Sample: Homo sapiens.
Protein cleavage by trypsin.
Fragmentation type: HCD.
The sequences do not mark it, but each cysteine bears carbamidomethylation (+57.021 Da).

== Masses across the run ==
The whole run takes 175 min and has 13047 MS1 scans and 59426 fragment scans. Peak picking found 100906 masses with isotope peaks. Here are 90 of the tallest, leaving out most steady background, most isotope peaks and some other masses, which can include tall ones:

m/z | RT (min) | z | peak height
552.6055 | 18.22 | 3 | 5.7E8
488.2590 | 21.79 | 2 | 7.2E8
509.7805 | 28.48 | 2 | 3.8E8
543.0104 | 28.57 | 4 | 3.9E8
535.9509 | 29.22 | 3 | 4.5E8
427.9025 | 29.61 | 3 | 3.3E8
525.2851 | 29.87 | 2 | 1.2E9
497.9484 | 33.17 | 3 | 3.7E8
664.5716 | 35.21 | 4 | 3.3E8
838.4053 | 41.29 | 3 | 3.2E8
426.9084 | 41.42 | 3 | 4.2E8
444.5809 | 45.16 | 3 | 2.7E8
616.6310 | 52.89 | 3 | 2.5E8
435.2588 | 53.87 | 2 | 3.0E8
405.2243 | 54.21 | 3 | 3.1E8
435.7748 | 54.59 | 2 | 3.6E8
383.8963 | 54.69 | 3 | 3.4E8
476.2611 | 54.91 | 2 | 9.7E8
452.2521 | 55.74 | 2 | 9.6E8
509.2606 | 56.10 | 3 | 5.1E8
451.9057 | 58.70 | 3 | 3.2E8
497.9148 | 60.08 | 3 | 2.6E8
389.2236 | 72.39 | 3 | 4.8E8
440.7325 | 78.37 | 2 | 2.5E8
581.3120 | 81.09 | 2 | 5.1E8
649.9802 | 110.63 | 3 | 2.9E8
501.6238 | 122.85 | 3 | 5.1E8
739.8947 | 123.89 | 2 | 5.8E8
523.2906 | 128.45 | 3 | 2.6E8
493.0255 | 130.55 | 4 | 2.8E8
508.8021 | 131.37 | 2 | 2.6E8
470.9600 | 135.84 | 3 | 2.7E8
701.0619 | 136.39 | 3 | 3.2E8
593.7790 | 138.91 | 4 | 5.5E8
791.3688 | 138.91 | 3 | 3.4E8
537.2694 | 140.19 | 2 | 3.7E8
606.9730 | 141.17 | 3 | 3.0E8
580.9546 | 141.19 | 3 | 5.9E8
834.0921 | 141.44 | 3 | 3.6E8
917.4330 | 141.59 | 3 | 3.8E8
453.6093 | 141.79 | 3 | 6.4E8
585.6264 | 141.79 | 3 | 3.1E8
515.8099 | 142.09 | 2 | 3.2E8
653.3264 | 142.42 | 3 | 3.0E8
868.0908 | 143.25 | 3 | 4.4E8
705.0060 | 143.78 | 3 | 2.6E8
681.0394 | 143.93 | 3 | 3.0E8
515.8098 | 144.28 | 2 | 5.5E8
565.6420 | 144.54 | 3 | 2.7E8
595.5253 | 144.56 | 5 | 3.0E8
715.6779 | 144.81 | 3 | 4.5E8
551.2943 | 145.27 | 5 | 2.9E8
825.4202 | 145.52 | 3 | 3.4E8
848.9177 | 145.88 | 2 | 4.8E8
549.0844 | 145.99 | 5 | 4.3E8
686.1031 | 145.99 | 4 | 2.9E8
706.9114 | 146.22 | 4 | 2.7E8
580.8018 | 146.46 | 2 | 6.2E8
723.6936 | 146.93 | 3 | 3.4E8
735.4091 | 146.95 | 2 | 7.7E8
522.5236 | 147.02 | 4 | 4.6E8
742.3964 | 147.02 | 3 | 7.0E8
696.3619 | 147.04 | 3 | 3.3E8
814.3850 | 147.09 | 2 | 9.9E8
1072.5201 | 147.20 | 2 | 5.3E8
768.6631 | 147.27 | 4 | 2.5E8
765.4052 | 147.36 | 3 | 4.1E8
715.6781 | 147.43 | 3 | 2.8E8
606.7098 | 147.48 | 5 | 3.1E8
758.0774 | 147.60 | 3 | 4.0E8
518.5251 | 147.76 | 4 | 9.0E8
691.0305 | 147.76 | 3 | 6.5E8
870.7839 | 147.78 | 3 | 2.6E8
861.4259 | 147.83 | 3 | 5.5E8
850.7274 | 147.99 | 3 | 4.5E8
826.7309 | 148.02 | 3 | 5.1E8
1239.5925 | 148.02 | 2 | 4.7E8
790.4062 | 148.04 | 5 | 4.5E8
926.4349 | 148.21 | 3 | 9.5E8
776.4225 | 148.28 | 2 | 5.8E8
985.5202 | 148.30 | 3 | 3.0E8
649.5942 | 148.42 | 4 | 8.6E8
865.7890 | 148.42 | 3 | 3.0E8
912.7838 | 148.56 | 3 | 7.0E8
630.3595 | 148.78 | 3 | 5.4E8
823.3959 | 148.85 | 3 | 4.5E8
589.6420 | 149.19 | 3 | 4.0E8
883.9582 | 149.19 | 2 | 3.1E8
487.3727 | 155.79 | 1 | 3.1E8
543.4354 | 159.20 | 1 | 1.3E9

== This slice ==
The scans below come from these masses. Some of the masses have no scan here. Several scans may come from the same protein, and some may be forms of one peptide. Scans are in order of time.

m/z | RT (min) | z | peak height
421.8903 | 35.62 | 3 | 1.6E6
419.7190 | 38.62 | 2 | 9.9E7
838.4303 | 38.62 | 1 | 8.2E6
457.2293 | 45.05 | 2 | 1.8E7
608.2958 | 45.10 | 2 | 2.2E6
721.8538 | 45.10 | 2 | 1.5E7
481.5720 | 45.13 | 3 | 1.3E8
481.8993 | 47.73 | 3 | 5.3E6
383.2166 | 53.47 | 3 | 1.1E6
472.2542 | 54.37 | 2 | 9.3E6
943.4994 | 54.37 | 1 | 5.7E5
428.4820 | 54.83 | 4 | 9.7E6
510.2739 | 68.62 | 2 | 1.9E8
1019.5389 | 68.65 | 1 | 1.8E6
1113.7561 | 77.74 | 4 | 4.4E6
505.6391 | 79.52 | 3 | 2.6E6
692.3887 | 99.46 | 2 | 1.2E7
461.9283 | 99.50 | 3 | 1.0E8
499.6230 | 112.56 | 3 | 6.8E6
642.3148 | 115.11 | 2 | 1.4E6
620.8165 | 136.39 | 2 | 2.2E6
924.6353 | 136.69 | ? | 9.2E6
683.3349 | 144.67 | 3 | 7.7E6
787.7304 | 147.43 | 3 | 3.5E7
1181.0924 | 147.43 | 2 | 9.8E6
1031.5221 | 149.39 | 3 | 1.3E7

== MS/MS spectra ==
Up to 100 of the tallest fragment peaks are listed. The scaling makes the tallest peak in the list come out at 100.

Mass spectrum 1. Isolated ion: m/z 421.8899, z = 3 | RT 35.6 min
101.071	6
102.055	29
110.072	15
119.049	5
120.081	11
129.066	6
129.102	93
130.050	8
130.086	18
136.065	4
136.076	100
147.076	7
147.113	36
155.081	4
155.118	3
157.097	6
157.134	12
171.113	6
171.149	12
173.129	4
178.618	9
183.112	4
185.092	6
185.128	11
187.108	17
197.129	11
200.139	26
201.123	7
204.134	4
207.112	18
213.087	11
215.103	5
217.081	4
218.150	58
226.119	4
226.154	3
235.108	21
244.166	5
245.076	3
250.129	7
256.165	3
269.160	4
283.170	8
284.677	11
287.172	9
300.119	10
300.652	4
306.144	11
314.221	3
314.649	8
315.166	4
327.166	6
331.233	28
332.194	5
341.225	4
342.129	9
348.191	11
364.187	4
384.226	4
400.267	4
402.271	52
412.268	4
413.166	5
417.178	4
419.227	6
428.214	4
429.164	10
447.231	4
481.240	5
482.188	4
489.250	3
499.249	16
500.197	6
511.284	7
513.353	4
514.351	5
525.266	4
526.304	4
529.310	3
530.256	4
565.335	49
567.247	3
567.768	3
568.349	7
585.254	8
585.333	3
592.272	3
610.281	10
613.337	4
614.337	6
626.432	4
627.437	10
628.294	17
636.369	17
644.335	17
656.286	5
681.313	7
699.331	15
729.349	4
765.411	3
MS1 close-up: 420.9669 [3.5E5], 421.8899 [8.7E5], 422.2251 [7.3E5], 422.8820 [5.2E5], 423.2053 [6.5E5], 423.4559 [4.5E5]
Likeliest peptide: AKSPDEAYAIAK (very strong, 99%)
From: Succinate--CoA ligase [ADP-forming] subunit beta, mitochondrial (SUCLA2, Q9P2R7)
Peak identities: 136.076 (Imm-Y) | 129.102 (y(1)-H2O) | 218.150 (y(2)) | 402.271 (y(4)) | 565.335 (y(5)) | 147.113 (y(1)) | 102.055 (Imm-E) | 331.233 (y(3)) | 200.139 (b(2)) | 235.108 (internal-AY) | 130.086 (y(1)-NH3) | 207.112 (internal-AY-CO) | 628.294 (b(6)) | 636.369 (y(6)) | 499.249 (b(5)) | 699.331 (b(7)) | 157.134 (internal-AI-CO) | 213.087 (internal-PD) | 348.191 (internal-YAI) | 185.128 (internal-AI) | 306.144 (internal-AYA) | 300.119 (internal-SPD) | 610.281 (b(6)-H2O) | 429.164 (internal-SPDE) | 287.172 (b(3)) | 342.129 (internal-PDE) | 314.649 (b(6)++) | 283.170 (y(5)++) | 681.313 (b(7)-H2O) | 201.123 (y(2)-NH3) | 250.129 (b(5)++) | 419.227 (internal-AYAI) | 157.097 (internal-SP-CO) | 185.092 (internal-SP) | 481.240 (b(5)-H2O) | 413.166 (internal-PDEA) | 428.214 (internal-KSPD) | 269.160 (b(3)-H2O) | 217.081 (internal-DE-CO) | 384.226 (b(4)) | 183.112 (b(2)-NH3) | 489.250 (y(9)++) | 765.411 (y(7)) | 245.076 (internal-DE) | 256.165 (internal-AIA)

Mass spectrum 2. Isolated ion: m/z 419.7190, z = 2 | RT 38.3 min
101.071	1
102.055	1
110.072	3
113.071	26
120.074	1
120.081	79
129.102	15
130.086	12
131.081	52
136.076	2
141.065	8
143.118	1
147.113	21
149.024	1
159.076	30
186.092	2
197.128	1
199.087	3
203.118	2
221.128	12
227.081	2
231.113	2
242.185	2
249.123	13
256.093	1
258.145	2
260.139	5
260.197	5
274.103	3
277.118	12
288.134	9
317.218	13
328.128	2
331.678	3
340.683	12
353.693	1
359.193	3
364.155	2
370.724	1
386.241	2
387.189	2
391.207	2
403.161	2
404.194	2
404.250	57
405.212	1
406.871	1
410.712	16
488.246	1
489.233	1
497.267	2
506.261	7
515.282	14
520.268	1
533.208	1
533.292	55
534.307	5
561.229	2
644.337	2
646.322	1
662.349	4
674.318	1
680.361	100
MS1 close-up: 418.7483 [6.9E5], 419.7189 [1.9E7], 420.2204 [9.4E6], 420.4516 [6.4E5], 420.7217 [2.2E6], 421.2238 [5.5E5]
Likeliest peptide: GTFESGLK (very strong, 99%)
From: Succinate--CoA ligase [ADP-forming] subunit beta, mitochondrial (SUCLA2, Q9P2R7)
Peak identities: 680.361 (y(6)) | 120.081 (Imm-F) | 404.250 (y(4)) | 533.292 (y(5)) | 131.081 (a(2)) | 159.076 (b(2)) | 147.113 (y(1)) | 410.712 (prec-H2O++) | 129.102 (y(1)-H2O) | 515.282 (y(5)-H2O) | 249.123 (internal-TF) | 317.218 (y(3)) | 340.683 (y(6)++) | 221.128 (internal-TF-CO) | 130.086 (y(1)-NH3) | 277.118 (internal-FE) | 288.134 (b(3)-H2O) | 141.065 (b(2)-H2O) | 260.197 (y(2)) | 662.349 (y(6)-H2O) | 331.678 (y(6)-H2O++) | 274.103 (internal-ESG) | 387.189 (internal-ESGL) | 258.145 (y(5)-H2O++) | 231.113 (internal-TF-H2O) | 386.241 (y(4)-H2O) | 561.229 (b(6)-H2O) | 242.185 (y(2)-H2O) | 391.207 (y(7)++) | 102.055 (Imm-E) | 674.318 (b(7)-H2O) | 256.093 (internal-ESG-H2O)

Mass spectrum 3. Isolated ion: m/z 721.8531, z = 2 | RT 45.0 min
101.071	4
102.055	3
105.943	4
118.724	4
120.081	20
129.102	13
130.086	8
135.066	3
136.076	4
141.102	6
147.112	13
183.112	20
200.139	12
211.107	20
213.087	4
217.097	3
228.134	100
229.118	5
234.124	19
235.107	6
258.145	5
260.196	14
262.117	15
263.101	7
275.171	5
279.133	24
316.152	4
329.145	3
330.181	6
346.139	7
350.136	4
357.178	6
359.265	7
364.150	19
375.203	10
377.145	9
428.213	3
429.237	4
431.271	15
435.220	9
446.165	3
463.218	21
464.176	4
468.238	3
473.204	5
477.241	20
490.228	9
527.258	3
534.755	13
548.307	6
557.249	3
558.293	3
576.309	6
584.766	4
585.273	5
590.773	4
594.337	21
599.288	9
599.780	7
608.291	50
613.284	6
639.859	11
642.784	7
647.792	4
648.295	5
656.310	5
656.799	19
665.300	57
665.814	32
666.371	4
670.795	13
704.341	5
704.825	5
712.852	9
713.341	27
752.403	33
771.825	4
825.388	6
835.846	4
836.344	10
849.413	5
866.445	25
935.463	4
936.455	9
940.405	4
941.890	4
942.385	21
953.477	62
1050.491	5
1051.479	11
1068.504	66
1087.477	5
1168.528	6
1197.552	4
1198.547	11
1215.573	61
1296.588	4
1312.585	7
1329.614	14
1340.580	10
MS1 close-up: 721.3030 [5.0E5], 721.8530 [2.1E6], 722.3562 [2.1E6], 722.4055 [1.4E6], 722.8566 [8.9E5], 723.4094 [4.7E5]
Likeliest peptide: INFDSNSAYRQK (very strong, 99%)
From: Succinate--CoA ligase [ADP-forming] subunit beta, mitochondrial (SUCLA2, Q9P2R7)
Peak identities: 228.134 (b(2)) | 1068.504 (y(9)) | 953.477 (y(8)) | 1215.573 (y(10)) | 608.291 (y(10)++) | 752.403 (y(6)) | 713.341 (prec-NH3++) | 866.445 (y(7)) | 594.337 (y(4)) | 120.081 (Imm-F) | 477.241 (y(8)++) | 211.107 (b(2)-NH3) | 234.124 (internal-NF-CO) | 656.799 (y(11)-NH3++) | 262.117 (internal-NF) | 431.271 (y(3)) | 1329.614 (y(11)) | 129.102 (y(1)-H2O) | 534.755 (y(9)++) | 147.112 (y(1)) | 200.139 (a(2)) | 1051.479 (y(9)-NH3) | 1198.547 (y(10)-NH3) | 375.203 (b(3)) | 490.228 (b(4)) | 599.288 (y(10)-H2O++) | 936.455 (y(8)-NH3) | 712.852 (prec-H2O++) | 377.145 (internal-NFD) | 130.086 (y(1)-NH3) | 1312.585 (y(11)-NH3) | 263.101 (internal-FD) | 599.780 (y(10)-NH3++) | 1168.528 (b(10)) | 235.107 (internal-AY) | 656.310 (y(11)-H2O++) | 258.145 (y(2)-NH3) | 585.273 (b(10)++ iso1) | 1050.491 (y(9)-H2O) | 473.204 (b(4)-NH3) | 849.413 (y(7)-NH3) | 275.171 (y(2)) | 584.766 (b(10)++) | 935.463 (y(8)-H2O) | 136.076 (Imm-Y) | 1296.588 (b(11)) | 1197.552 (y(10)-H2O) | 101.071 (Imm-Q) | 350.136 (internal-FDS) | 464.176 (internal-NFDS) | 468.238 (y(8)-H2O++)

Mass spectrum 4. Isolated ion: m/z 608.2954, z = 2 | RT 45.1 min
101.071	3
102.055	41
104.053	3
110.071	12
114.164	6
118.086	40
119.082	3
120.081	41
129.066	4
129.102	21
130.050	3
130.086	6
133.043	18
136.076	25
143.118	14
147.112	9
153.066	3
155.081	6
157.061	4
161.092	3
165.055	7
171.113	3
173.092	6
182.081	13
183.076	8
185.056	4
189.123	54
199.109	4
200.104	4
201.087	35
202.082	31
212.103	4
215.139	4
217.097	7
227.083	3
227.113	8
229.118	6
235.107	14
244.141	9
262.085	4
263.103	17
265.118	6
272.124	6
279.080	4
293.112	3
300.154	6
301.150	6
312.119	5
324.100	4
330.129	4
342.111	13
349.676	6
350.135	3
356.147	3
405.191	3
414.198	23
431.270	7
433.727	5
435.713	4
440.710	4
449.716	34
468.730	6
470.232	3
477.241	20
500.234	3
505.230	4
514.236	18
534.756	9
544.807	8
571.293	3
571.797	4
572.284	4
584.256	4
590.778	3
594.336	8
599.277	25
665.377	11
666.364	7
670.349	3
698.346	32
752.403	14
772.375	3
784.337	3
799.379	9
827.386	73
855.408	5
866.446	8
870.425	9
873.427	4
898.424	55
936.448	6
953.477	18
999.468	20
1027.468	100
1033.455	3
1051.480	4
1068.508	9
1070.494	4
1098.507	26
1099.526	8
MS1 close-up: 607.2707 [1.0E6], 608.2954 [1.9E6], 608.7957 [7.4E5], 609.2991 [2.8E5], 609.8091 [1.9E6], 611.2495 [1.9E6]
Compared with scan 3, this peptide measures about 227.12 Da lighter. The two peak together, so the shorter may have broken off the longer in the ion source. The peaks in common include scan 3's y(3), y(4), y(6), y(7), y(8), y(8)++, y(9) and y(9)++.
Likeliest peptide: FDSNSAYRQK (strong, 90%)
From: Succinate--CoA ligase [ADP-forming] subunit beta, mitochondrial (SUCLA2, Q9P2R7)
Peak identities: 120.081 (Imm-F) | 599.277 (prec-H2O++) | 136.076 (Imm-Y) | 129.102 (y(1)-H2O) | 477.241 (y(8)++) | 953.477 (y(8)) | 263.103 (b(2)) | 235.107 (a(2)) | 752.403 (y(6)) | 665.377 (y(5)) | 1068.508 (y(9)) | 147.112 (y(1)) | 534.756 (y(9)++) | 594.336 (y(4)) | 866.446 (y(7)) | 431.270 (y(3)) | 130.086 (y(1)-NH3) | 468.730 (y(8)-NH3++) | 936.448 (y(8)-NH3) | 433.727 (y(7)++) | 1051.480 (y(9)-NH3) | 350.135 (b(3)) | 101.071 (Imm-Q)

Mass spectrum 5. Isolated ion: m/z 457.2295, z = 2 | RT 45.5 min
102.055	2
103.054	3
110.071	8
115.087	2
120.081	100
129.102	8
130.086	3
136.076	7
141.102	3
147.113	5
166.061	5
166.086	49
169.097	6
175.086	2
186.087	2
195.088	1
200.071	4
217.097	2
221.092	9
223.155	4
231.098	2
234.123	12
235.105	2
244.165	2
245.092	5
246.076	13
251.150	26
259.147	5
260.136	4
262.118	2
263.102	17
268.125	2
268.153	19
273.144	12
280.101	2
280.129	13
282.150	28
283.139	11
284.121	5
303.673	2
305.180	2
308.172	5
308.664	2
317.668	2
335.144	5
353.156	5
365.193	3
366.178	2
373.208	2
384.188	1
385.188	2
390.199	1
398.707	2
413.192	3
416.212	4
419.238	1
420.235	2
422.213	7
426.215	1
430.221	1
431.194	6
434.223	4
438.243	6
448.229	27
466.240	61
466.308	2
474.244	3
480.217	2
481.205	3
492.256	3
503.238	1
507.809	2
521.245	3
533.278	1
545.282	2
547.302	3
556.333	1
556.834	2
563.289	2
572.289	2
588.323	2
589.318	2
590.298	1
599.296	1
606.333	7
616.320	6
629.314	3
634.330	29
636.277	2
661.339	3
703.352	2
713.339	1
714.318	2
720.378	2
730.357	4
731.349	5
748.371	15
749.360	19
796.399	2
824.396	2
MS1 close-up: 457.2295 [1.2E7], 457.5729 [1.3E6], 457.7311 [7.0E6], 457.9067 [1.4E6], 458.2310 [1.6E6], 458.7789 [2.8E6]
Likeliest peptide: LHGGTPANF (very strong, 99%)
From: Succinate--CoA ligase [ADP-forming] subunit beta, mitochondrial (SUCLA2, Q9P2R7)
Peak identities: 120.081 (Imm-F) | 466.240 (b(5)) | 166.086 (y(1)) | 634.330 (b(7)) | 282.150 (b(6)++) | 448.229 (prec-H2O++) | 251.150 (b(2)) | 263.102 (y(2)-NH3) | 748.371 (b(8)) | 280.129 (y(2)) | 273.144 (b(6)-H2O++) | 283.139 (internal-PAN) | 110.071 (Imm-H) | 606.333 (a(7)) | 616.320 (b(7)-H2O) | 431.194 (y(4)-NH3) | 438.243 (a(5)) | 169.097 (internal-PA) | 308.172 (b(3)) | 353.156 (internal-HGGT) | 731.349 (b(8)-NH3) | 223.155 (a(2)) | 730.357 (b(8)-H2O) | 365.193 (b(4)) | 141.102 (internal-PA-CO) | 366.178 (b(8)-NH3++) | 317.668 (b(7)++) | 720.378 (a(8)) | 262.118 (y(2)-H2O) | 186.087 (internal-AN) | 545.282 (b(6)-H2O) | 563.289 (b(6)) | 308.664 (b(7)-H2O++) | 195.088 (internal-HG) | 384.188 (internal-TPAN)

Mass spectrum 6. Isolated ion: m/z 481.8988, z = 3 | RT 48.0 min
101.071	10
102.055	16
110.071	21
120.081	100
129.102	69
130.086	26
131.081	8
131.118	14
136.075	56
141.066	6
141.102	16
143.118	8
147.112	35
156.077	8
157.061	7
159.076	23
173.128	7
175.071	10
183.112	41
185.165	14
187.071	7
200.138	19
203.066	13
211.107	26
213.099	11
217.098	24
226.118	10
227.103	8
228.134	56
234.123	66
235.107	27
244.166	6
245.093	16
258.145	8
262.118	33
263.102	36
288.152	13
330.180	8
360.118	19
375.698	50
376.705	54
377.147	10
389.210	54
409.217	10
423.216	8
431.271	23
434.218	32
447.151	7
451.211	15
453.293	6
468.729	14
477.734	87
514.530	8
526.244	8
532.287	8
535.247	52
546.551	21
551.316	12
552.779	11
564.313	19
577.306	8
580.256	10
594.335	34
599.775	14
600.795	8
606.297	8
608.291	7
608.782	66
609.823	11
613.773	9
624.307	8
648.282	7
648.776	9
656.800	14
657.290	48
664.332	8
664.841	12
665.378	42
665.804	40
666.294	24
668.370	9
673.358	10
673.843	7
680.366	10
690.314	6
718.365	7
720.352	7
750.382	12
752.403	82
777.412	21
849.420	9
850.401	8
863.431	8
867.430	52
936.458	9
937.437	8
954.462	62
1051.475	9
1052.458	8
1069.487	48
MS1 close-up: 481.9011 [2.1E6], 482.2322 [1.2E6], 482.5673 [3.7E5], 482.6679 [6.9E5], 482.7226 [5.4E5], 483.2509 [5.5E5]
Relative to scan 3, the neutral mass is about 0.98 Da heavier. The peaks in common include scan 3's b(2), y(1), y(3), y(4) and y(6). Shifted by that mass, divided by the ion's charge: that scan's y(7) to 867.430, y(8) to 954.462, y(8)++ to 477.734, y(9) to 1069.487, y(9)++ to 535.247.
Likeliest peptide: INFDSN(deam)SAYRQK (very strong, 99%)
From: Succinate--CoA ligase [ADP-forming] subunit beta, mitochondrial (SUCLA2, Q9P2R7)
Peak identities: 120.081 (Imm-F) | 477.734 (y(8)++) | 752.403 (y(6)) | 129.102 (y(1)-H2O) | 234.123 (internal-NF-CO) | 608.782 (y(10)++) | 954.462 (y(8)) | 136.075 (Imm-Y) | 228.134 (b(2)) | 376.705 (y(6)++) | 867.430 (y(7)) | 535.247 (y(9)++) | 1069.487 (y(9)) | 657.290 (y(11)-NH3++) | 665.378 (y(5)) | 665.804 (y(11)++) | 263.102 (internal-FD) | 147.112 (y(1)) | 594.335 (y(4)) | 262.118 (internal-NF) | 434.218 (y(7)++) | 235.107 (internal-AY) | 211.107 (b(2)-NH3) | 130.086 (y(1)-NH3) | 431.271 (y(3)) | 159.076 (internal-SA) | 200.138 (a(2)) | 656.800 (y(11)-H2O++) | 468.729 (y(8)-H2O++) | 599.775 (y(10)-H2O++) | 203.066 (internal-DS) | 175.071 (internal-DS-CO) | 377.147 (internal-NFD) | 101.071 (Imm-Q) | 849.420 (y(7)-H2O) | 936.458 (y(8)-H2O) | 1051.475 (y(9)-H2O) | 1052.458 (y(9)-NH3) | 850.401 (y(7)-NH3) | 258.145 (y(2)-NH3) | 526.244 (y(9)-H2O++) | 577.306 (y(4)-NH3) | 131.081 (internal-SA-CO) | 937.437 (y(8)-NH3) | 141.066 (internal-SA-H2O)

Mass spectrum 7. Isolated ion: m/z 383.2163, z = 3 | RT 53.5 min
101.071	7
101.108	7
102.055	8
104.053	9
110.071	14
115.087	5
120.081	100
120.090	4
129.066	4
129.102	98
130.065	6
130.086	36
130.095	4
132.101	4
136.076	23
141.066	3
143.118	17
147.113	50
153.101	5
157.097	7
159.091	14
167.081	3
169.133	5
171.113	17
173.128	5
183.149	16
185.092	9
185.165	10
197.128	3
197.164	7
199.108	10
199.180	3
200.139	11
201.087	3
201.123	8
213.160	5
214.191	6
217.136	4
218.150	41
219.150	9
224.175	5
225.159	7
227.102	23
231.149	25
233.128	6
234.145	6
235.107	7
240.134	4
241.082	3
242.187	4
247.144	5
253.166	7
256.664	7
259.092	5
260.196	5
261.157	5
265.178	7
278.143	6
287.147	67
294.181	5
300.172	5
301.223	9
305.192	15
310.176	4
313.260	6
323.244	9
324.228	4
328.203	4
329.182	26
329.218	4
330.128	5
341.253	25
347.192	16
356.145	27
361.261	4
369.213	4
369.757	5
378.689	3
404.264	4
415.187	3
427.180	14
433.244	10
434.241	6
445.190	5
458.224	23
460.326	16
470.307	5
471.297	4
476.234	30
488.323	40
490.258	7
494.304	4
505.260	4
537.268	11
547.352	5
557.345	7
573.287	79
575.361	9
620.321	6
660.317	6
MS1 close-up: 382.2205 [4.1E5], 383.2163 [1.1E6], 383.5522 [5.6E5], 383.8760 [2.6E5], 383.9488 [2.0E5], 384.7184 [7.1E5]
Likeliest peptide: KIVFSPEEAK (very strong, 99%)
From: Succinate--CoA ligase [ADP-forming] subunit beta, mitochondrial (SUCLA2, Q9P2R7)
Peak identities: 120.081 (Imm-F) | 129.102 (y(1)-H2O) | 573.287 (y(5)) | 287.147 (y(5)++) | 147.113 (y(1)) | 218.150 (y(2)) | 488.323 (b(4)) | 130.086 (y(1)-NH3) | 476.234 (y(4)) | 356.145 (internal-PEE) | 329.182 (y(3)-H2O) | 341.253 (b(3)) | 458.224 (y(4)-H2O) | 227.102 (internal-PE) | 460.326 (a(4)) | 347.192 (y(3)) | 427.180 (internal-PEEA) | 200.139 (y(2)-H2O) | 185.165 (internal-IV-CO) | 199.108 (internal-PE-CO) | 323.244 (b(3)-H2O) | 185.092 (internal-SP) | 219.150 (internal-VF-CO) | 102.055 (Imm-E) | 201.123 (y(2)-NH3) | 235.107 (internal-FS) | 557.345 (b(5)-H2O) | 101.108 (a(1)) | 157.097 (internal-SP-CO) | 225.159 (b(2)-NH3) | 214.191 (a(2)) | 278.143 (y(5)-H2O++) | 660.317 (y(6)) | 313.260 (a(3)) | 213.160 (internal-IV) | 470.307 (b(4)-H2O) | 259.092 (internal-EE) | 330.128 (internal-EEA) | 247.144 (internal-VF) | 224.175 (b(2)-H2O) | 324.228 (b(3)-NH3) | 242.187 (b(2)) | 471.297 (b(4)-NH3) | 167.081 (internal-SP-H2O) | 241.082 (internal-EE-H2O) | 201.087 (internal-EA)

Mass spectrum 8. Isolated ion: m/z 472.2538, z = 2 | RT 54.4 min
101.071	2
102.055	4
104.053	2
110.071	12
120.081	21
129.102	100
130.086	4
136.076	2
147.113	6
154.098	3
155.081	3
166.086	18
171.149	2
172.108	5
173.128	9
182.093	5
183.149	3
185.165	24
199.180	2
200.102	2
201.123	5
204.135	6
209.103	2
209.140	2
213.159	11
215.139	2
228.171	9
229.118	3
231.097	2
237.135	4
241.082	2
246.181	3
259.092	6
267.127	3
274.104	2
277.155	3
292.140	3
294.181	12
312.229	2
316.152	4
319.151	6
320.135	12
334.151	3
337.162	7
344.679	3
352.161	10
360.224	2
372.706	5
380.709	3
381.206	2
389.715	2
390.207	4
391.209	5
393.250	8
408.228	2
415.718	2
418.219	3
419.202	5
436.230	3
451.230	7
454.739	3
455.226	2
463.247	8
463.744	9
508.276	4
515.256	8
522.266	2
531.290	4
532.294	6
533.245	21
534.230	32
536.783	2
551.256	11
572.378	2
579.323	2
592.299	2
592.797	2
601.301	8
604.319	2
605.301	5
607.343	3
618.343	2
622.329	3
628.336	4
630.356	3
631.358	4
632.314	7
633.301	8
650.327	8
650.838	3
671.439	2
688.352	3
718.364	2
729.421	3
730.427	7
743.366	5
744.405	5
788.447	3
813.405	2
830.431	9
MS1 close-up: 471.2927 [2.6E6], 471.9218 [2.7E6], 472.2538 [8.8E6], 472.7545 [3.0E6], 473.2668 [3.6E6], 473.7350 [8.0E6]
Likeliest peptide: QAHVDVKF (very strong, 99%)
From: Succinate--CoA ligase [ADP-forming] subunit beta, mitochondrial (SUCLA2, Q9P2R7)
Peak identities: 534.230 (b(5)-NH3) | 120.081 (Imm-F) | 533.245 (b(5)-H2O) | 166.086 (y(1)) | 110.071 (Imm-H) | 294.181 (y(2)) | 320.135 (b(3)-NH3) | 551.256 (b(5)) | 352.161 (internal-HVD) | 228.171 (internal-VK) | 463.744 (prec-NH3++) | 650.327 (b(6)) | 463.247 (prec-H2O++) | 393.250 (y(3)) | 633.301 (b(6)-NH3) | 632.314 (b(6)-H2O) | 337.162 (b(3)) | 451.230 (internal-HVDV) | 319.151 (b(3)-H2O) | 419.202 (b(4)-NH3) | 372.706 (y(6)++) | 182.093 (b(2)-H2O) | 744.405 (y(6)) | 172.108 (a(2)) | 237.135 (internal-HV) | 508.276 (y(4)) | 380.709 (b(7)-H2O++) | 267.127 (b(5)-H2O++) | 622.329 (a(6)) | 418.219 (b(4)-H2O) | 607.343 (y(5)) | 436.230 (b(4)) | 277.155 (y(2)-NH3) | 389.715 (b(7)++) | 101.071 (a(1)) | 209.140 (internal-HV-CO) | 381.206 (b(7)-NH3++) | 209.103 (internal-AH) | 408.228 (y(7)++) | 200.102 (b(2))

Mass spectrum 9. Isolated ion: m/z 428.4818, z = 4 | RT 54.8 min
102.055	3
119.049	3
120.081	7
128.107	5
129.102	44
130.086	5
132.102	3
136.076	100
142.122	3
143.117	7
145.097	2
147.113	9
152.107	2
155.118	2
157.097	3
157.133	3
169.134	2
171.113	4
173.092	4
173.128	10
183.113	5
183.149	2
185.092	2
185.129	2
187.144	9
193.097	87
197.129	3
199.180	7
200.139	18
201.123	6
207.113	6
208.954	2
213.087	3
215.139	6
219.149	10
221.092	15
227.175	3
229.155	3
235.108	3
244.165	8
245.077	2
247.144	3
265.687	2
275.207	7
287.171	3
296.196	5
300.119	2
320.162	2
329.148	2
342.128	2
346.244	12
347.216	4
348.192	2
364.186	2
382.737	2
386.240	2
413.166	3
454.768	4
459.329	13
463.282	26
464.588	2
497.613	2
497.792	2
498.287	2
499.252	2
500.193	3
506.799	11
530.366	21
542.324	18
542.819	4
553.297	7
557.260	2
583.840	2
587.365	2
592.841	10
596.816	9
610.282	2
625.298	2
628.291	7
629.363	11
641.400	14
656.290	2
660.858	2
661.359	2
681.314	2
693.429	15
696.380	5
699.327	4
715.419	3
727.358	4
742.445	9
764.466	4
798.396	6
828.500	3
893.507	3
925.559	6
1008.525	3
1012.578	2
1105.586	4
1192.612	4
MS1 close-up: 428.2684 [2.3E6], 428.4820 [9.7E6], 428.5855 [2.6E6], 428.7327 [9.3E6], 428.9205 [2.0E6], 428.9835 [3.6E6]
Likeliest peptide: GYVAKSPDEAYAIAKK (very strong, 99%)
From: Succinate--CoA ligase [ADP-forming] subunit beta, mitochondrial (SUCLA2, Q9P2R7)
Peak identities: 136.076 (Imm-Y) | 193.097 (a(2)) | 129.102 (y(1)-H2O) | 530.366 (y(5)) | 200.139 (internal-AK) | 221.092 (b(2)) | 693.429 (y(6)) | 459.329 (y(4)) | 346.244 (y(3)) | 596.816 (y(11)++) | 147.113 (y(1)) | 553.297 (y(10)++) | 143.117 (internal-VA-CO) | 275.207 (y(2)) | 207.113 (internal-AY-CO) | 130.086 (y(1)-NH3) | 696.380 (y(13)++) | 171.113 (internal-VA) | 1105.586 (y(10)) | 347.216 (y(6)++) | 764.466 (y(7)) | 1192.612 (y(11)) | 413.166 (internal-PDEA) | 235.108 (internal-AY) | 157.133 (internal-AI-CO) | 1008.525 (y(9)) | 102.055 (Imm-E) | 287.171 (internal-AKS) | 213.087 (internal-PD) | 893.507 (y(8)) | 157.097 (internal-SP-CO) | 265.687 (y(5)++) | 382.737 (y(7)++) | 661.359 (y(12)++ iso1) | 464.588 (y(13)+++) | 497.613 (y(14)+++) | 348.192 (internal-YAI) | 386.240 (internal-VAKS) | 660.858 (y(12)++) | 185.092 (internal-SP) | 185.129 (internal-AI) | 342.128 (internal-PDE) | 300.119 (internal-SPD) | 320.162 (b(3)) | 245.077 (internal-DE)
Probably co-isolated: VTASPLQRLGNK (3+, m/z 428.59): 201.123 (b(2)) | 587.365 (y(5)) | 715.419 (y(6)) | 828.500 (y(7)) | 925.559 (y(8))

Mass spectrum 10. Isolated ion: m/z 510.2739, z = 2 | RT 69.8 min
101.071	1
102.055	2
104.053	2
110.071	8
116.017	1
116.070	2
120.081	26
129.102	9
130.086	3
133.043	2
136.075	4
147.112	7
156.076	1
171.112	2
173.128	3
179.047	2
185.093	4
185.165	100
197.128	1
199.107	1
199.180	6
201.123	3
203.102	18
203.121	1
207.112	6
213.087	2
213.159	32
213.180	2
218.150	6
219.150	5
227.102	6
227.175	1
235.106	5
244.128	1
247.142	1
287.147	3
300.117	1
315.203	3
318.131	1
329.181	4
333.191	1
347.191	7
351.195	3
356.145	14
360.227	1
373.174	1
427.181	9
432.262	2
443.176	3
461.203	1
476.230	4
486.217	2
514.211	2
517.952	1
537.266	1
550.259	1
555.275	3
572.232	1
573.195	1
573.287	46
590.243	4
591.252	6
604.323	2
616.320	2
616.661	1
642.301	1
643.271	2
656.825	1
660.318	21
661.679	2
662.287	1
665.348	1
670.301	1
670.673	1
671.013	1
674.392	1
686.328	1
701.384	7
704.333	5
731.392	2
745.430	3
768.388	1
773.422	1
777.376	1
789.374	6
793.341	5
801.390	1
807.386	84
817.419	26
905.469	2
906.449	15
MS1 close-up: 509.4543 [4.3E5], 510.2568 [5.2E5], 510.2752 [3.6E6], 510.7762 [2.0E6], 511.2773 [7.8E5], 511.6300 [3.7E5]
Compared with scan 7, the neutral mass is about 128.09 Da lighter. The peaks in common include scan 7's y(1), y(2), y(3), y(4), y(5), y(5)++ and y(6). Moved by the same mass: that scan's b(3) to 213.159 (b(2) here), b(4) to 360.227 (b(3) here).
Likeliest peptide: IVFSPEEAK (very strong, 99%)
From: Succinate--CoA ligase [ADP-forming] subunit beta, mitochondrial (SUCLA2, Q9P2R7)
Peak identities: 185.165 (a(2)) | 807.386 (y(7)) | 573.287 (y(5)) | 213.159 (b(2)) | 120.081 (Imm-F) | 660.318 (y(6)) | 906.449 (y(8)) | 356.145 (internal-PEE) | 129.102 (y(1)-H2O) | 427.181 (internal-PEEA) | 347.191 (y(3)) | 147.112 (y(1)) | 218.150 (y(2)) | 227.102 (internal-PE) | 207.112 (internal-FS-CO) | 789.374 (y(7)-H2O) | 235.106 (internal-FS) | 219.150 (internal-VF-CO) | 476.230 (y(4)) | 185.093 (internal-SP) | 329.181 (y(3)-H2O) | 130.086 (y(1)-NH3) | 555.275 (y(5)-H2O) | 201.123 (y(2)-NH3) | 287.147 (y(5)++) | 443.176 (internal-SPEE) | 102.055 (Imm-E) | 199.107 (internal-PE-CO) | 642.301 (y(6)-H2O) | 360.227 (b(3)) | 461.203 (internal-FSPE) | 247.142 (internal-VF)

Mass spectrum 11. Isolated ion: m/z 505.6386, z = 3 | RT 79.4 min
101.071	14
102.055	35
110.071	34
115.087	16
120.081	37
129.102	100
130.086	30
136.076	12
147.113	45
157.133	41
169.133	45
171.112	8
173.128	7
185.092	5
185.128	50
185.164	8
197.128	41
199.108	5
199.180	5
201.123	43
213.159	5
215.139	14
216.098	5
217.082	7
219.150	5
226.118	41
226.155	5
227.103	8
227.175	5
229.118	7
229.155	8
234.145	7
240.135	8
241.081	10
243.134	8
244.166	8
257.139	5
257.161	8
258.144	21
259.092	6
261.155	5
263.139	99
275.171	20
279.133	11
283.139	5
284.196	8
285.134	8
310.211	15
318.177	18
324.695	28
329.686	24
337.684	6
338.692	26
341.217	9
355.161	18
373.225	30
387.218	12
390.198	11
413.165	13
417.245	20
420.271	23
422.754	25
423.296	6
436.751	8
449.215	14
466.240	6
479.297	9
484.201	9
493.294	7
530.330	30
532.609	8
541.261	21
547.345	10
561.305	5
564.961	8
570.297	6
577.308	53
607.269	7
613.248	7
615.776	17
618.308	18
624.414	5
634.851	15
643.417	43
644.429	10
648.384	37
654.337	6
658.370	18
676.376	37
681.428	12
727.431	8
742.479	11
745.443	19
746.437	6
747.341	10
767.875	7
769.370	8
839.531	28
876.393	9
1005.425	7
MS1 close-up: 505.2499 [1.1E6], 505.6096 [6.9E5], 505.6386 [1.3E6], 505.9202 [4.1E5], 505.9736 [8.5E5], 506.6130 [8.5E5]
Likeliest peptide: RYEKVPVILVGNK (very strong, 99%)
From: Ras-related protein Rap-2a (RAP2A, P10114)
Peak identities: 129.102 (y(1)-H2O) | 577.308 (b(4)) | 147.113 (y(1)) | 643.417 (y(6)) | 676.376 (b(5)) | 648.384 (a(5)) | 102.055 (Imm-E) | 530.330 (y(5)) | 130.086 (y(1)-NH3) | 839.531 (y(8)) | 338.692 (b(5)++) | 329.686 (b(5)-H2O++) | 420.271 (y(8)++) | 417.245 (y(4)) | 318.177 (y(3)) | 658.370 (b(5)-H2O) | 310.211 (internal-PVI) | 449.215 (b(3)) | 136.076 (Imm-Y) | 387.218 (b(6)++) | 742.479 (y(7)) | 436.751 (b(7)++) | 493.294 (b(8)++) | 423.296 (internal-PVIL) | 261.155 (y(2))

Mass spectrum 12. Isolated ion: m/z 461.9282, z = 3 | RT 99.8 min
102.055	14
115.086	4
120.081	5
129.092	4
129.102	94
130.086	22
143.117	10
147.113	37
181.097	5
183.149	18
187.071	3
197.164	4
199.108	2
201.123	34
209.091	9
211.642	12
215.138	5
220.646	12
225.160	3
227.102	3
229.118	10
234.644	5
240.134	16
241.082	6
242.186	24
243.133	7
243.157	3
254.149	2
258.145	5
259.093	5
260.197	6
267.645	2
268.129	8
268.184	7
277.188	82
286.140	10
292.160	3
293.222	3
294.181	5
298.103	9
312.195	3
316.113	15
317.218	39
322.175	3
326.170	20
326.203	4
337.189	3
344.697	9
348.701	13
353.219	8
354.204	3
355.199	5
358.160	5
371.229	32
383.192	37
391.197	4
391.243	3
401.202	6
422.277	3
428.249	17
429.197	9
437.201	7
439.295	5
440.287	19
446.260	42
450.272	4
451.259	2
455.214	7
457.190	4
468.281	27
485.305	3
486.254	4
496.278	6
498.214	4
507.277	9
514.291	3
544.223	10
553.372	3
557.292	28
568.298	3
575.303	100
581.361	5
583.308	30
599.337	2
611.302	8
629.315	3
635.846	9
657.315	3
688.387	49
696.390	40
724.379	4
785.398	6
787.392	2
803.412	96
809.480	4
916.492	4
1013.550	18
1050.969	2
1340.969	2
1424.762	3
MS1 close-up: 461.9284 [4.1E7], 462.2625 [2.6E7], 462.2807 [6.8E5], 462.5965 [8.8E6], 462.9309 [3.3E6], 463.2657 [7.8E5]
Likeliest peptide: IKEPIDIEEGIK (very strong, 99%)
From: Succinate--CoA ligase [ADP-forming] subunit beta, mitochondrial (SUCLA2, Q9P2R7)
Peak identities: 575.303 (y(5)) | 803.412 (y(7)) | 129.102 (y(1)-H2O) | 688.387 (y(6)) | 446.260 (y(4)) | 696.390 (b(6)) | 317.218 (y(3)) | 147.113 (y(1)) | 201.123 (internal-ID-CO) | 371.229 (b(3)) | 557.292 (y(5)-H2O) | 468.281 (b(4)) | 242.186 (b(2)) | 130.086 (y(1)-NH3) | 326.170 (internal-PID) | 440.287 (a(4)) | 1013.550 (y(9)) | 428.249 (y(4)-H2O) | 240.134 (internal-KE-H2O) | 316.113 (internal-EEG) | 102.055 (Imm-E) | 348.701 (b(6)++) | 229.118 (internal-ID) | 635.846 (y(11)++) | 209.091 (internal-EP-H2O) | 429.197 (internal-IEEG) | 507.277 (y(9)++) | 344.697 (y(6)++) | 298.103 (internal-EEG-H2O) | 353.219 (b(3)-H2O) | 243.133 (internal-IE) | 455.214 (internal-EPID) | 241.082 (internal-EE-H2O) | 260.197 (y(2)) | 785.398 (y(7)-H2O) | 234.644 (b(4)++) | 355.199 (internal-KEP) | 358.160 (internal-DIE) | 258.145 (internal-KE) | 581.361 (b(5)) | 215.138 (internal-IE-CO) | 259.093 (internal-EE) | 916.492 (y(8)) | 809.480 (b(7)) | 450.272 (b(4)-H2O) | 354.204 (b(3)-NH3) | 337.189 (internal-KEP-H2O) | 187.071 (internal-EG) | 553.372 (a(5)) | 568.298 (internal-PIDIE) | 227.102 (internal-EP) | 225.160 (b(2)-NH3) | 451.259 (b(4)-NH3) | 199.108 (internal-EP-CO)

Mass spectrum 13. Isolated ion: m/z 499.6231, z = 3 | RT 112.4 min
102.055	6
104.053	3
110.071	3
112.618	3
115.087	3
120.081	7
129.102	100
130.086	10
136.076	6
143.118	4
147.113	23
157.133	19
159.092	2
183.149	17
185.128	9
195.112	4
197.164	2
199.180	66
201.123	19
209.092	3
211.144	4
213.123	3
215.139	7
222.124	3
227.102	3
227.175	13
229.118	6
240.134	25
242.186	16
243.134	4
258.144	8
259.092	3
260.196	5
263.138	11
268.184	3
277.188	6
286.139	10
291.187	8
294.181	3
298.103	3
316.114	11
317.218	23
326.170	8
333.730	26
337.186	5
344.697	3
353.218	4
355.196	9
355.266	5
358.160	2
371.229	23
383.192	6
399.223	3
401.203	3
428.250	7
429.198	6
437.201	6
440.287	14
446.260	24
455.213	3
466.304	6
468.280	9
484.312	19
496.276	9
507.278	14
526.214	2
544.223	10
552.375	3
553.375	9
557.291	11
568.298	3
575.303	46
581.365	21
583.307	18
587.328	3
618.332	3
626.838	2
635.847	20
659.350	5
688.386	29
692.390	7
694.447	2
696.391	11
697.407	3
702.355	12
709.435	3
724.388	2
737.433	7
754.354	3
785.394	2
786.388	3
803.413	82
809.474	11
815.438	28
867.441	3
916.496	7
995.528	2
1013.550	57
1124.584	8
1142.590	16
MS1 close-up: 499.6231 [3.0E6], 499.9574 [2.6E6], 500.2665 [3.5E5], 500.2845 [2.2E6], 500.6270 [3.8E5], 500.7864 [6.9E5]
Against scan 12, this peptide measures about 113.08 Da heavier. The peaks in common include scan 12's y(5), y(6), y(6)++, y(7), y(8), y(9), y(9)++ and y(11)++. Shifted by that mass, divided by the ion's charge: that scan's b(2) to 355.266 (b(3) here), b(3) to 484.312 (b(4) here), b(4) to 581.365 (b(5) here), b(4)++ to 291.187 (b(5)++ here), b(5) to 694.447 (b(6) here).
Likeliest peptide: IIKEPIDIEEGIK (very strong, 99%)
From: Succinate--CoA ligase [ADP-forming] subunit beta, mitochondrial (SUCLA2, Q9P2R7)
Peak identities: 129.102 (y(1)-H2O) | 803.413 (y(7)) | 199.180 (a(2)) | 1013.550 (y(9)) | 575.303 (y(5)) | 688.386 (y(6)) | 240.134 (internal-KE-H2O) | 446.260 (y(4)) | 147.113 (y(1)) | 371.229 (internal-IKE) | 317.218 (y(3)) | 581.365 (b(5)) | 635.847 (y(11)++) | 484.312 (b(4)) | 201.123 (internal-ID-CO) | 183.149 (internal-PI-CO) | 242.186 (y(2)-H2O) | 1142.590 (y(10)) | 507.278 (y(9)++) | 227.175 (b(2)) | 557.291 (y(5)-H2O) | 809.474 (b(7)) | 316.114 (internal-EEG) | 130.086 (y(1)-NH3) | 468.280 (internal-IKEP) | 355.196 (internal-KEP) | 291.187 (b(5)++) | 326.170 (internal-PID) | 258.144 (internal-KE) | 1124.584 (y(10)-H2O) | 215.139 (internal-IE-CO) | 692.390 (y(12)++) | 916.496 (y(8)) | 428.250 (y(4)-H2O) | 429.198 (internal-IEEG) | 466.304 (b(4)-H2O) | 102.055 (Imm-E) | 229.118 (internal-ID) | 260.196 (y(2)) | 337.186 (internal-KEP-H2O) | 355.266 (b(3)) | 211.144 (internal-PI) | 243.134 (internal-IE) | 353.218 (internal-IKE-H2O) | 455.213 (internal-EPID) | 344.697 (y(6)++) | 209.092 (internal-EP-H2O) | 786.388 (y(7)-NH3) | 227.102 (internal-EP) | 298.103 (internal-EEG-H2O) | 259.092 (internal-EE) | 568.298 (internal-PIDIE) | 358.160 (internal-DIE) | 626.838 (y(11)-H2O++) | 694.447 (b(6))

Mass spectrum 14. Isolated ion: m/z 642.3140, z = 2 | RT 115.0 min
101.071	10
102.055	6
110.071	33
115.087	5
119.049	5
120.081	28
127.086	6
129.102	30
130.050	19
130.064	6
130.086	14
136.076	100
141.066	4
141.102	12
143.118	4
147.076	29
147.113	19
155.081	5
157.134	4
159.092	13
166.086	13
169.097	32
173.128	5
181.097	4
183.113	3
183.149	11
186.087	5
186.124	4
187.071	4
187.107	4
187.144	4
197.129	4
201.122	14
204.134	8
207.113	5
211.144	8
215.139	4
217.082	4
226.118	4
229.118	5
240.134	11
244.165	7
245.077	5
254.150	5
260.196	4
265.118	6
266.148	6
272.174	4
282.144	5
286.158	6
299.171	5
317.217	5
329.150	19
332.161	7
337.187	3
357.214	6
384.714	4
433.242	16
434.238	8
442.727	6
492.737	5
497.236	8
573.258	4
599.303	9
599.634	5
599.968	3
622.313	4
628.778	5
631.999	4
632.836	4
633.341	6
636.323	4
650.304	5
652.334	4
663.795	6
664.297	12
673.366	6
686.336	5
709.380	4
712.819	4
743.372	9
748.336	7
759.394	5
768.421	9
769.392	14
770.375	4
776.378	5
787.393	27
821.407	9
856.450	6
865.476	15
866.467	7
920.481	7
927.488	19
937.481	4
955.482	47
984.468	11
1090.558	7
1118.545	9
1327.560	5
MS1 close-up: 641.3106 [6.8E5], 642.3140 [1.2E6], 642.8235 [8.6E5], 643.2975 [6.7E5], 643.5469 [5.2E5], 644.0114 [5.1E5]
Likeliest peptide: unidentified

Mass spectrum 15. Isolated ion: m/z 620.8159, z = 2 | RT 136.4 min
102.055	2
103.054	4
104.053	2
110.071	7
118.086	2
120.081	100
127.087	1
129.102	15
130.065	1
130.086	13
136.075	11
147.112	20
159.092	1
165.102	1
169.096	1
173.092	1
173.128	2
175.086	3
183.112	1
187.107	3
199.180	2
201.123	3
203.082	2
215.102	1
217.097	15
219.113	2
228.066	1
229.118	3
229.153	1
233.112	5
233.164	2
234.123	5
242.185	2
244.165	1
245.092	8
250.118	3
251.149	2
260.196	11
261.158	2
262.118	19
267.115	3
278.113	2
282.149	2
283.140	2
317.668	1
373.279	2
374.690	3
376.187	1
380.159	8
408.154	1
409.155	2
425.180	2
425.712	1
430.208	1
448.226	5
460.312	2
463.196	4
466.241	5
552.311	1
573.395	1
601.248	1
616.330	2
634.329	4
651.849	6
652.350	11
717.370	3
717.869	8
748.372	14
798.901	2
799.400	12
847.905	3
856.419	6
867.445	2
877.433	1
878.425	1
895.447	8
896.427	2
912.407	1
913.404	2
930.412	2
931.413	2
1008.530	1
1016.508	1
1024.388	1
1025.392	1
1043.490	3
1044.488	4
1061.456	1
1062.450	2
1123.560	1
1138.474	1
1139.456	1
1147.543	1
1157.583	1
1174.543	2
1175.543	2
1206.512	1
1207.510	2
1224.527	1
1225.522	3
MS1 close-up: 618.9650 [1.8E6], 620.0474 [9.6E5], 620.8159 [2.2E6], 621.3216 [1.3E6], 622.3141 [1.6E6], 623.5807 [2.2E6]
Relative to scan 5, the neutral mass is about 327.17 Da heavier. Recurring here: that scan's b(2), b(5), b(6)++, b(7), b(7)++ and b(8).
Likeliest peptide: LHGGTPANFLDV (very strong, 99%)
From: Succinate--CoA ligase [ADP-forming] subunit beta, mitochondrial (SUCLA2, Q9P2R7)
Peak identities: 120.081 (Imm-F) | 748.372 (b(8)) | 895.447 (b(9)) | 110.071 (Imm-H) | 233.112 (y(2)) | 448.226 (b(9)++) | 466.241 (b(5)) | 634.329 (b(7)) | 374.690 (b(8)++) | 251.149 (b(2)) | 283.140 (internal-PAN) | 867.445 (a(9)) | 118.086 (y(1)) | 282.149 (b(6)++) | 616.330 (b(7)-H2O) | 1008.530 (b(10)) | 376.187 (internal-FLD) | 878.425 (b(9)-NH3) | 877.433 (b(9)-H2O) | 430.208 (internal-PANF) | 317.668 (b(7)++) | 1123.560 (b(11)) | 215.102 (y(2)-H2O)

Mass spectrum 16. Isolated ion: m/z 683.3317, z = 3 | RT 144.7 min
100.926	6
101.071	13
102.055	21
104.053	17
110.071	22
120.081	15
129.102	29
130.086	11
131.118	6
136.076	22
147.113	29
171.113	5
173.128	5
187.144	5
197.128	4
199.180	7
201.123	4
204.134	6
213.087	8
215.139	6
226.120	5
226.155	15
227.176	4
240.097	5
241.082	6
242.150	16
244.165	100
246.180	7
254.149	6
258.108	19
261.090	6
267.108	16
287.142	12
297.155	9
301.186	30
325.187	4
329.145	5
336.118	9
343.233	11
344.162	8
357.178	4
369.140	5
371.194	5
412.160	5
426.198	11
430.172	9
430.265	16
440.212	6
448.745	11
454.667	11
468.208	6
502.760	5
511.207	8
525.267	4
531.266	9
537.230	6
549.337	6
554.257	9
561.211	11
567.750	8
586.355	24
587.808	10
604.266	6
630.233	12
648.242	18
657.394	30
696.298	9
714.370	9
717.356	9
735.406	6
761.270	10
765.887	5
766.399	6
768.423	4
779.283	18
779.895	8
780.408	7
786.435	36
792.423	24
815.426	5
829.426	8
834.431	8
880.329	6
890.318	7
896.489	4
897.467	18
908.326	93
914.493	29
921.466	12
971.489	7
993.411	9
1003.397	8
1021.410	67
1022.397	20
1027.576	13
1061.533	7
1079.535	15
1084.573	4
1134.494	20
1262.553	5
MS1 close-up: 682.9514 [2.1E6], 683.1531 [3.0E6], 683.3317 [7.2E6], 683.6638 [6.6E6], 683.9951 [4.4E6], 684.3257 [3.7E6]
Likeliest peptide: HEYMSMELLQEAGVSVPK (very strong, 99%)
From: Succinate--CoA ligase [ADP-forming] subunit beta, mitochondrial (SUCLA2, Q9P2R7)
Peak identities: 244.165 (y(2)) | 908.326 (b(7)) | 1021.410 (b(8)) | 786.435 (y(8)) | 657.394 (y(7)) | 129.102 (y(1)-H2O) | 914.493 (y(9)) | 147.113 (y(1)) | 586.355 (y(6)) | 110.071 (Imm-H) | 136.076 (Imm-Y) | 102.055 (Imm-E) | 1134.494 (b(9)) | 258.108 (internal-QE) | 779.283 (b(6)) | 897.467 (y(9)-NH3) | 648.242 (b(5)) | 104.053 (Imm-M) | 267.108 (b(2)) | 430.265 (y(4)) | 242.150 (internal-LQ) | 226.155 (y(2)-H2O) | 101.071 (Imm-Q) | 1027.576 (y(10)) | 630.233 (b(5)-H2O) | 343.233 (y(3)) | 561.211 (b(4)) | 448.745 (y(9)-H2O++) | 130.086 (y(1)-NH3) | 454.667 (b(7)++) | 761.270 (b(6)-H2O) | 430.172 (b(3)) | 993.411 (a(8)) | 696.298 (b(11)++) | 511.207 (b(8)++) | 1003.397 (b(8)-H2O) | 567.750 (b(9)++) | 890.318 (b(7)-H2O) | 199.180 (internal-LL-CO) | 261.090 (internal-ME) | 880.329 (a(7)) | 412.160 (b(3)-H2O) | 371.194 (internal-LQE) | 1262.553 (b(10)) | 329.145 (internal-QEA) | 240.097 (internal-QE-H2O) | 768.423 (y(8)-H2O) | 227.176 (internal-LL) | 197.128 (internal-VP) | 896.489 (y(9)-H2O) | 357.178 (internal-EAGV)

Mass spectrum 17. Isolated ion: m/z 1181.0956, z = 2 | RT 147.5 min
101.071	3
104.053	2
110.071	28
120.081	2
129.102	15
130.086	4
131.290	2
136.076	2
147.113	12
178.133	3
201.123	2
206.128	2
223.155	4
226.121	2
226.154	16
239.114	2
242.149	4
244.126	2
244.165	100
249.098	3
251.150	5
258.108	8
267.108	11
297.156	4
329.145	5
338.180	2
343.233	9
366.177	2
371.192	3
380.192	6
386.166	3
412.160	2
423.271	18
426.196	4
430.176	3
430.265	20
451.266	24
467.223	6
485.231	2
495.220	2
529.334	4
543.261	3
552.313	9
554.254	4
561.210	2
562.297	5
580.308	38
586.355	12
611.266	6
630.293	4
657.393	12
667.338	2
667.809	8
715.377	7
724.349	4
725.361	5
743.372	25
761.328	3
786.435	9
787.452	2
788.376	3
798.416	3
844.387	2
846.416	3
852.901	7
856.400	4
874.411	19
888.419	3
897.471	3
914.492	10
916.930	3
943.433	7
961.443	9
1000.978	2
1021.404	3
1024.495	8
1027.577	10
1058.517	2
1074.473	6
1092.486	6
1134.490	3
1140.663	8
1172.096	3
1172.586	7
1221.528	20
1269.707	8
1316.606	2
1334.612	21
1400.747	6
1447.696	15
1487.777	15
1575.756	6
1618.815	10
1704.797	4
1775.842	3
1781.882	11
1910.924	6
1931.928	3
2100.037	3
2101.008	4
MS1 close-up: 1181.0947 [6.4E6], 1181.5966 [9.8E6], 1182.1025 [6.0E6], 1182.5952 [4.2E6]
Compared with scan 16, the neutral mass is about 313.20 Da heavier. The peaks in common include that scan's y(2), y(3), y(4), y(6), y(7), y(8), y(9) and y(10). Shifted by that mass: that scan's b(2) to 580.308 (b(5) here), b(3) to 743.372 (b(6) here), b(4) to 874.411 (b(7) here), b(5) to 961.443 (b(8) here), b(6) to 1092.486 (b(9) here).
Likeliest peptide: LSLHEYMSMELLQEAGVSVPK (very strong, 99%)
From: Succinate--CoA ligase [ADP-forming] subunit beta, mitochondrial (SUCLA2, Q9P2R7)
Peak identities: 244.165 (y(2)) | 580.308 (b(5)) | 110.071 (Imm-H) | 743.372 (b(6)) | 451.266 (b(4)) | 1334.612 (b(11)) | 1221.528 (b(10)) | 430.265 (y(4)) | 874.411 (b(7)) | 423.271 (a(4)) | 226.154 (y(2)-H2O) | 129.102 (y(1)-H2O) | 1487.777 (y(14)) | 1447.696 (b(12)) | 586.355 (y(6)) | 147.113 (y(1)) | 657.393 (y(7)) | 267.108 (internal-HE) | 1781.882 (y(16)) | 1618.815 (y(15)) | 1027.577 (y(10)) | 914.492 (y(9)) | 961.443 (b(8)) | 343.233 (y(3)) | 786.435 (y(8)) | 552.313 (a(5)) | 1024.495 (y(18)++) | 1269.707 (y(12)) | 258.108 (internal-QE) | 667.809 (b(11)++) | 1140.663 (y(11)) | 715.377 (a(6)) | 1172.586 (prec-NH3++) | 943.433 (b(8)-H2O) | 852.901 (b(14)++) | 1400.747 (y(13)) | 1575.756 (b(13)) | 611.266 (b(10)++) | 1092.486 (b(9)) | 1910.924 (y(17)) | 1074.473 (b(9)-H2O) | 380.192 (internal-LHE) | 467.223 (internal-SLHE) | 725.361 (b(6)-H2O) | 251.150 (internal-LH) | 329.145 (internal-QEA) | 562.297 (b(5)-H2O) | 1704.797 (b(14)) | 242.149 (internal-LQ) | 130.086 (y(1)-NH3) | 724.349 (b(12)++) | 2101.008 (b(19)-NH3) | 223.155 (internal-LH-CO) | 529.334 (y(5)) | 856.400 (b(7)-H2O) | 846.416 (a(7)) | 788.376 (b(13)++) | 1775.842 (b(15)) | 386.166 (internal-QEAG) | 1931.928 (b(17)) | 1172.096 (prec-H2O++) | 888.419 (b(15)++) | 916.930 (b(16)++) | 371.192 (internal-LQE) | 249.098 (internal-HE-H2O) | 897.471 (y(9)-NH3) | 101.071 (Imm-Q) | 136.076 (Imm-Y) | 338.180 (internal-SLH) | 201.123 (b(2)) | 561.210 (internal-HEYM) | 844.387 (b(14)-NH3++) | 239.114 (internal-HE-CO) | 1316.606 (b(11)-H2O) | 1000.978 (b(18)-H2O++) | 104.053 (Imm-M)

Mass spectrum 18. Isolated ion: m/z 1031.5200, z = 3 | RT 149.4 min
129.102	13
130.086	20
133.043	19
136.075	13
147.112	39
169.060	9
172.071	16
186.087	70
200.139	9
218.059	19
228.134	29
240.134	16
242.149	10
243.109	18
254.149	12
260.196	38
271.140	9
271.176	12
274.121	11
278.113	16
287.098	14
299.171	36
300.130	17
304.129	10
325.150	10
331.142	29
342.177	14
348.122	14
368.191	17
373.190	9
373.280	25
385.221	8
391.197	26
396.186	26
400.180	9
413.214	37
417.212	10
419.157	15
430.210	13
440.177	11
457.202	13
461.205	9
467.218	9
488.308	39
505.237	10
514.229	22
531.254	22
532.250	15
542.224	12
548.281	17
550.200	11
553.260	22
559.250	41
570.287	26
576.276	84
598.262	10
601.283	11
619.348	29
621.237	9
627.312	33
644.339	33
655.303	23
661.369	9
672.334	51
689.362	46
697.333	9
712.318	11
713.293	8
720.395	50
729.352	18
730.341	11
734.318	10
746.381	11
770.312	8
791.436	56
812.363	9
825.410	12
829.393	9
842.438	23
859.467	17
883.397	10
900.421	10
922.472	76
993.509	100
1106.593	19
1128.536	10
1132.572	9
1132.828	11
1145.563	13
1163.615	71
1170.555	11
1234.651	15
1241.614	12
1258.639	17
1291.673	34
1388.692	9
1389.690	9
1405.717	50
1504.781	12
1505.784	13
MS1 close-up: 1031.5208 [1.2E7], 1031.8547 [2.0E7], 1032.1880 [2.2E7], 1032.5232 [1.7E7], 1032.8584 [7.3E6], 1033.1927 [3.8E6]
Likeliest peptide: ANLNYIGLDGNIGCLVNGAGLAMATMDIIK (very strong, 99%)
From: Succinate--CoA ligase [ADP-forming] subunit beta, mitochondrial (SUCLA2, Q9P2R7)
Peak identities: 993.509 (y(9)) | 576.276 (b(5)) | 922.472 (y(8)) | 1163.615 (y(11)) | 186.087 (b(2)) | 791.436 (y(7)) | 672.334 (b(6)-NH3) | 1405.717 (y(14)) | 720.395 (y(6)) | 689.362 (b(6)) | 559.250 (b(5)-NH3) | 488.308 (y(4)) | 147.112 (y(1)) | 260.196 (y(2)) | 413.214 (b(4)) | 299.171 (b(3)) | 1291.673 (y(13)) | 619.348 (y(5)) | 228.134 (internal-NL) | 331.142 (internal-IGC) | 391.197 (internal-LNY) | 396.186 (b(4)-NH3) | 373.280 (y(3)) | 842.438 (b(8)-NH3) | 130.086 (y(1)-NH3) | 1106.593 (y(10)) | 218.059 (internal-GC) | 133.043 (Imm-C(cam)) | 729.352 (b(7)-NH3) | 243.109 (internal-NGA) | 300.130 (internal-NGAG) | 548.281 (a(5)) | 859.467 (b(8)) | 1258.639 (b(12)) | 172.071 (internal-GN) | 278.113 (internal-NY) | 1234.651 (y(12)) | 419.157 (internal-ATMD) | 342.177 (internal-NLN) | 348.122 (internal-TMD) | 287.098 (internal-DGN) | 129.102 (y(1)-H2O) | 430.210 (internal-GCLV) | 1145.563 (b(11)) | 1505.784 (y(15) iso1) | 136.075 (Imm-Y) | 271.176 (a(3)) | 1504.781 (y(15)) | 1241.614 (b(12)-NH3) | 746.381 (b(7)) | 274.121 (internal-CL) | 242.149 (internal-AGL) | 1128.536 (b(11)-NH3) | 505.237 (internal-NLNY) | 304.129 (internal-MAT) | 400.180 (internal-LDGN) | 271.140 (internal-VNG) | 169.060 (b(2)-NH3) | 373.190 (internal-CLV) | 661.369 (a(6)) | 1389.690 (y(14)-NH3 iso1) | 200.139 (internal-NL-CO) | 1388.692 (y(14)-NH3) | 461.205 (internal-TMDI) | 385.221 (a(4))

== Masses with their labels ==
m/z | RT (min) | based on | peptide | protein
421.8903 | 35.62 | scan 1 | AKSPDEAYAIAK | SUCLA2
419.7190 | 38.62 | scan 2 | GTFESGLK | SUCLA2
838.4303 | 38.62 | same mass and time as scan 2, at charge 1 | GTFESGLK | SUCLA2
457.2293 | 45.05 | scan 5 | LHGGTPANF | SUCLA2
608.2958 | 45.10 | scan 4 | FDSNSAYRQK | SUCLA2
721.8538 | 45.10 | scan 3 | INFDSNSAYRQK | SUCLA2
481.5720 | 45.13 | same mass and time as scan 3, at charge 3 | INFDSNSAYRQK | SUCLA2
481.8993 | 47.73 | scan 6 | INFDSN(deam)SAYRQK | SUCLA2
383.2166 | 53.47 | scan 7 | KIVFSPEEAK | SUCLA2
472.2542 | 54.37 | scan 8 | QAHVDVKF | SUCLA2
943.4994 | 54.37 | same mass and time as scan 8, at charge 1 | QAHVDVKF | SUCLA2
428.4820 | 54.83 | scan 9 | GYVAKSPDEAYAIAKK | SUCLA2
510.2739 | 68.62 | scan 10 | IVFSPEEAK | SUCLA2
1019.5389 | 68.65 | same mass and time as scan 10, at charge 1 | IVFSPEEAK | SUCLA2
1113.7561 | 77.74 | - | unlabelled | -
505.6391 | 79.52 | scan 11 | RYEKVPVILVGNK | RAP2A
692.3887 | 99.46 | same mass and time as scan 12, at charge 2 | IKEPIDIEEGIK | SUCLA2
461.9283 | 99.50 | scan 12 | IKEPIDIEEGIK | SUCLA2
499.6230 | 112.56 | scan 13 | IIKEPIDIEEGIK | SUCLA2
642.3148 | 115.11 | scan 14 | unlabelled | -
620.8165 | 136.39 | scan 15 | LHGGTPANFLDV | SUCLA2
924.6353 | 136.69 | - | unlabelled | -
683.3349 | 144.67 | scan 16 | HEYMSMELLQEAGVSVPK | SUCLA2
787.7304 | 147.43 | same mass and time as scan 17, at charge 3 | LSLHEYMSMELLQEAGVSVPK | SUCLA2
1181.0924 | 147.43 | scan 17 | LSLHEYMSMELLQEAGVSVPK | SUCLA2
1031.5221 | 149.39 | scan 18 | ANLNYIGLDGNIGCLVNGAGLAMATMDIIK | SUCLA2

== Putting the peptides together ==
- Scans 1, 2, 3, 4, 5, 6, 7, 8, 9, 10, 12, 13, 15, 16, 17 and 18: 15 peptides of Succinate--CoA ligase [ADP-forming] subunit beta, mitochondrial (SUCLA2, Q9P2R7). These scans cover residues 53-89, 109-116, 120-129, 203-215, 275-286, 307-348 and 452-459 of its 463 residues.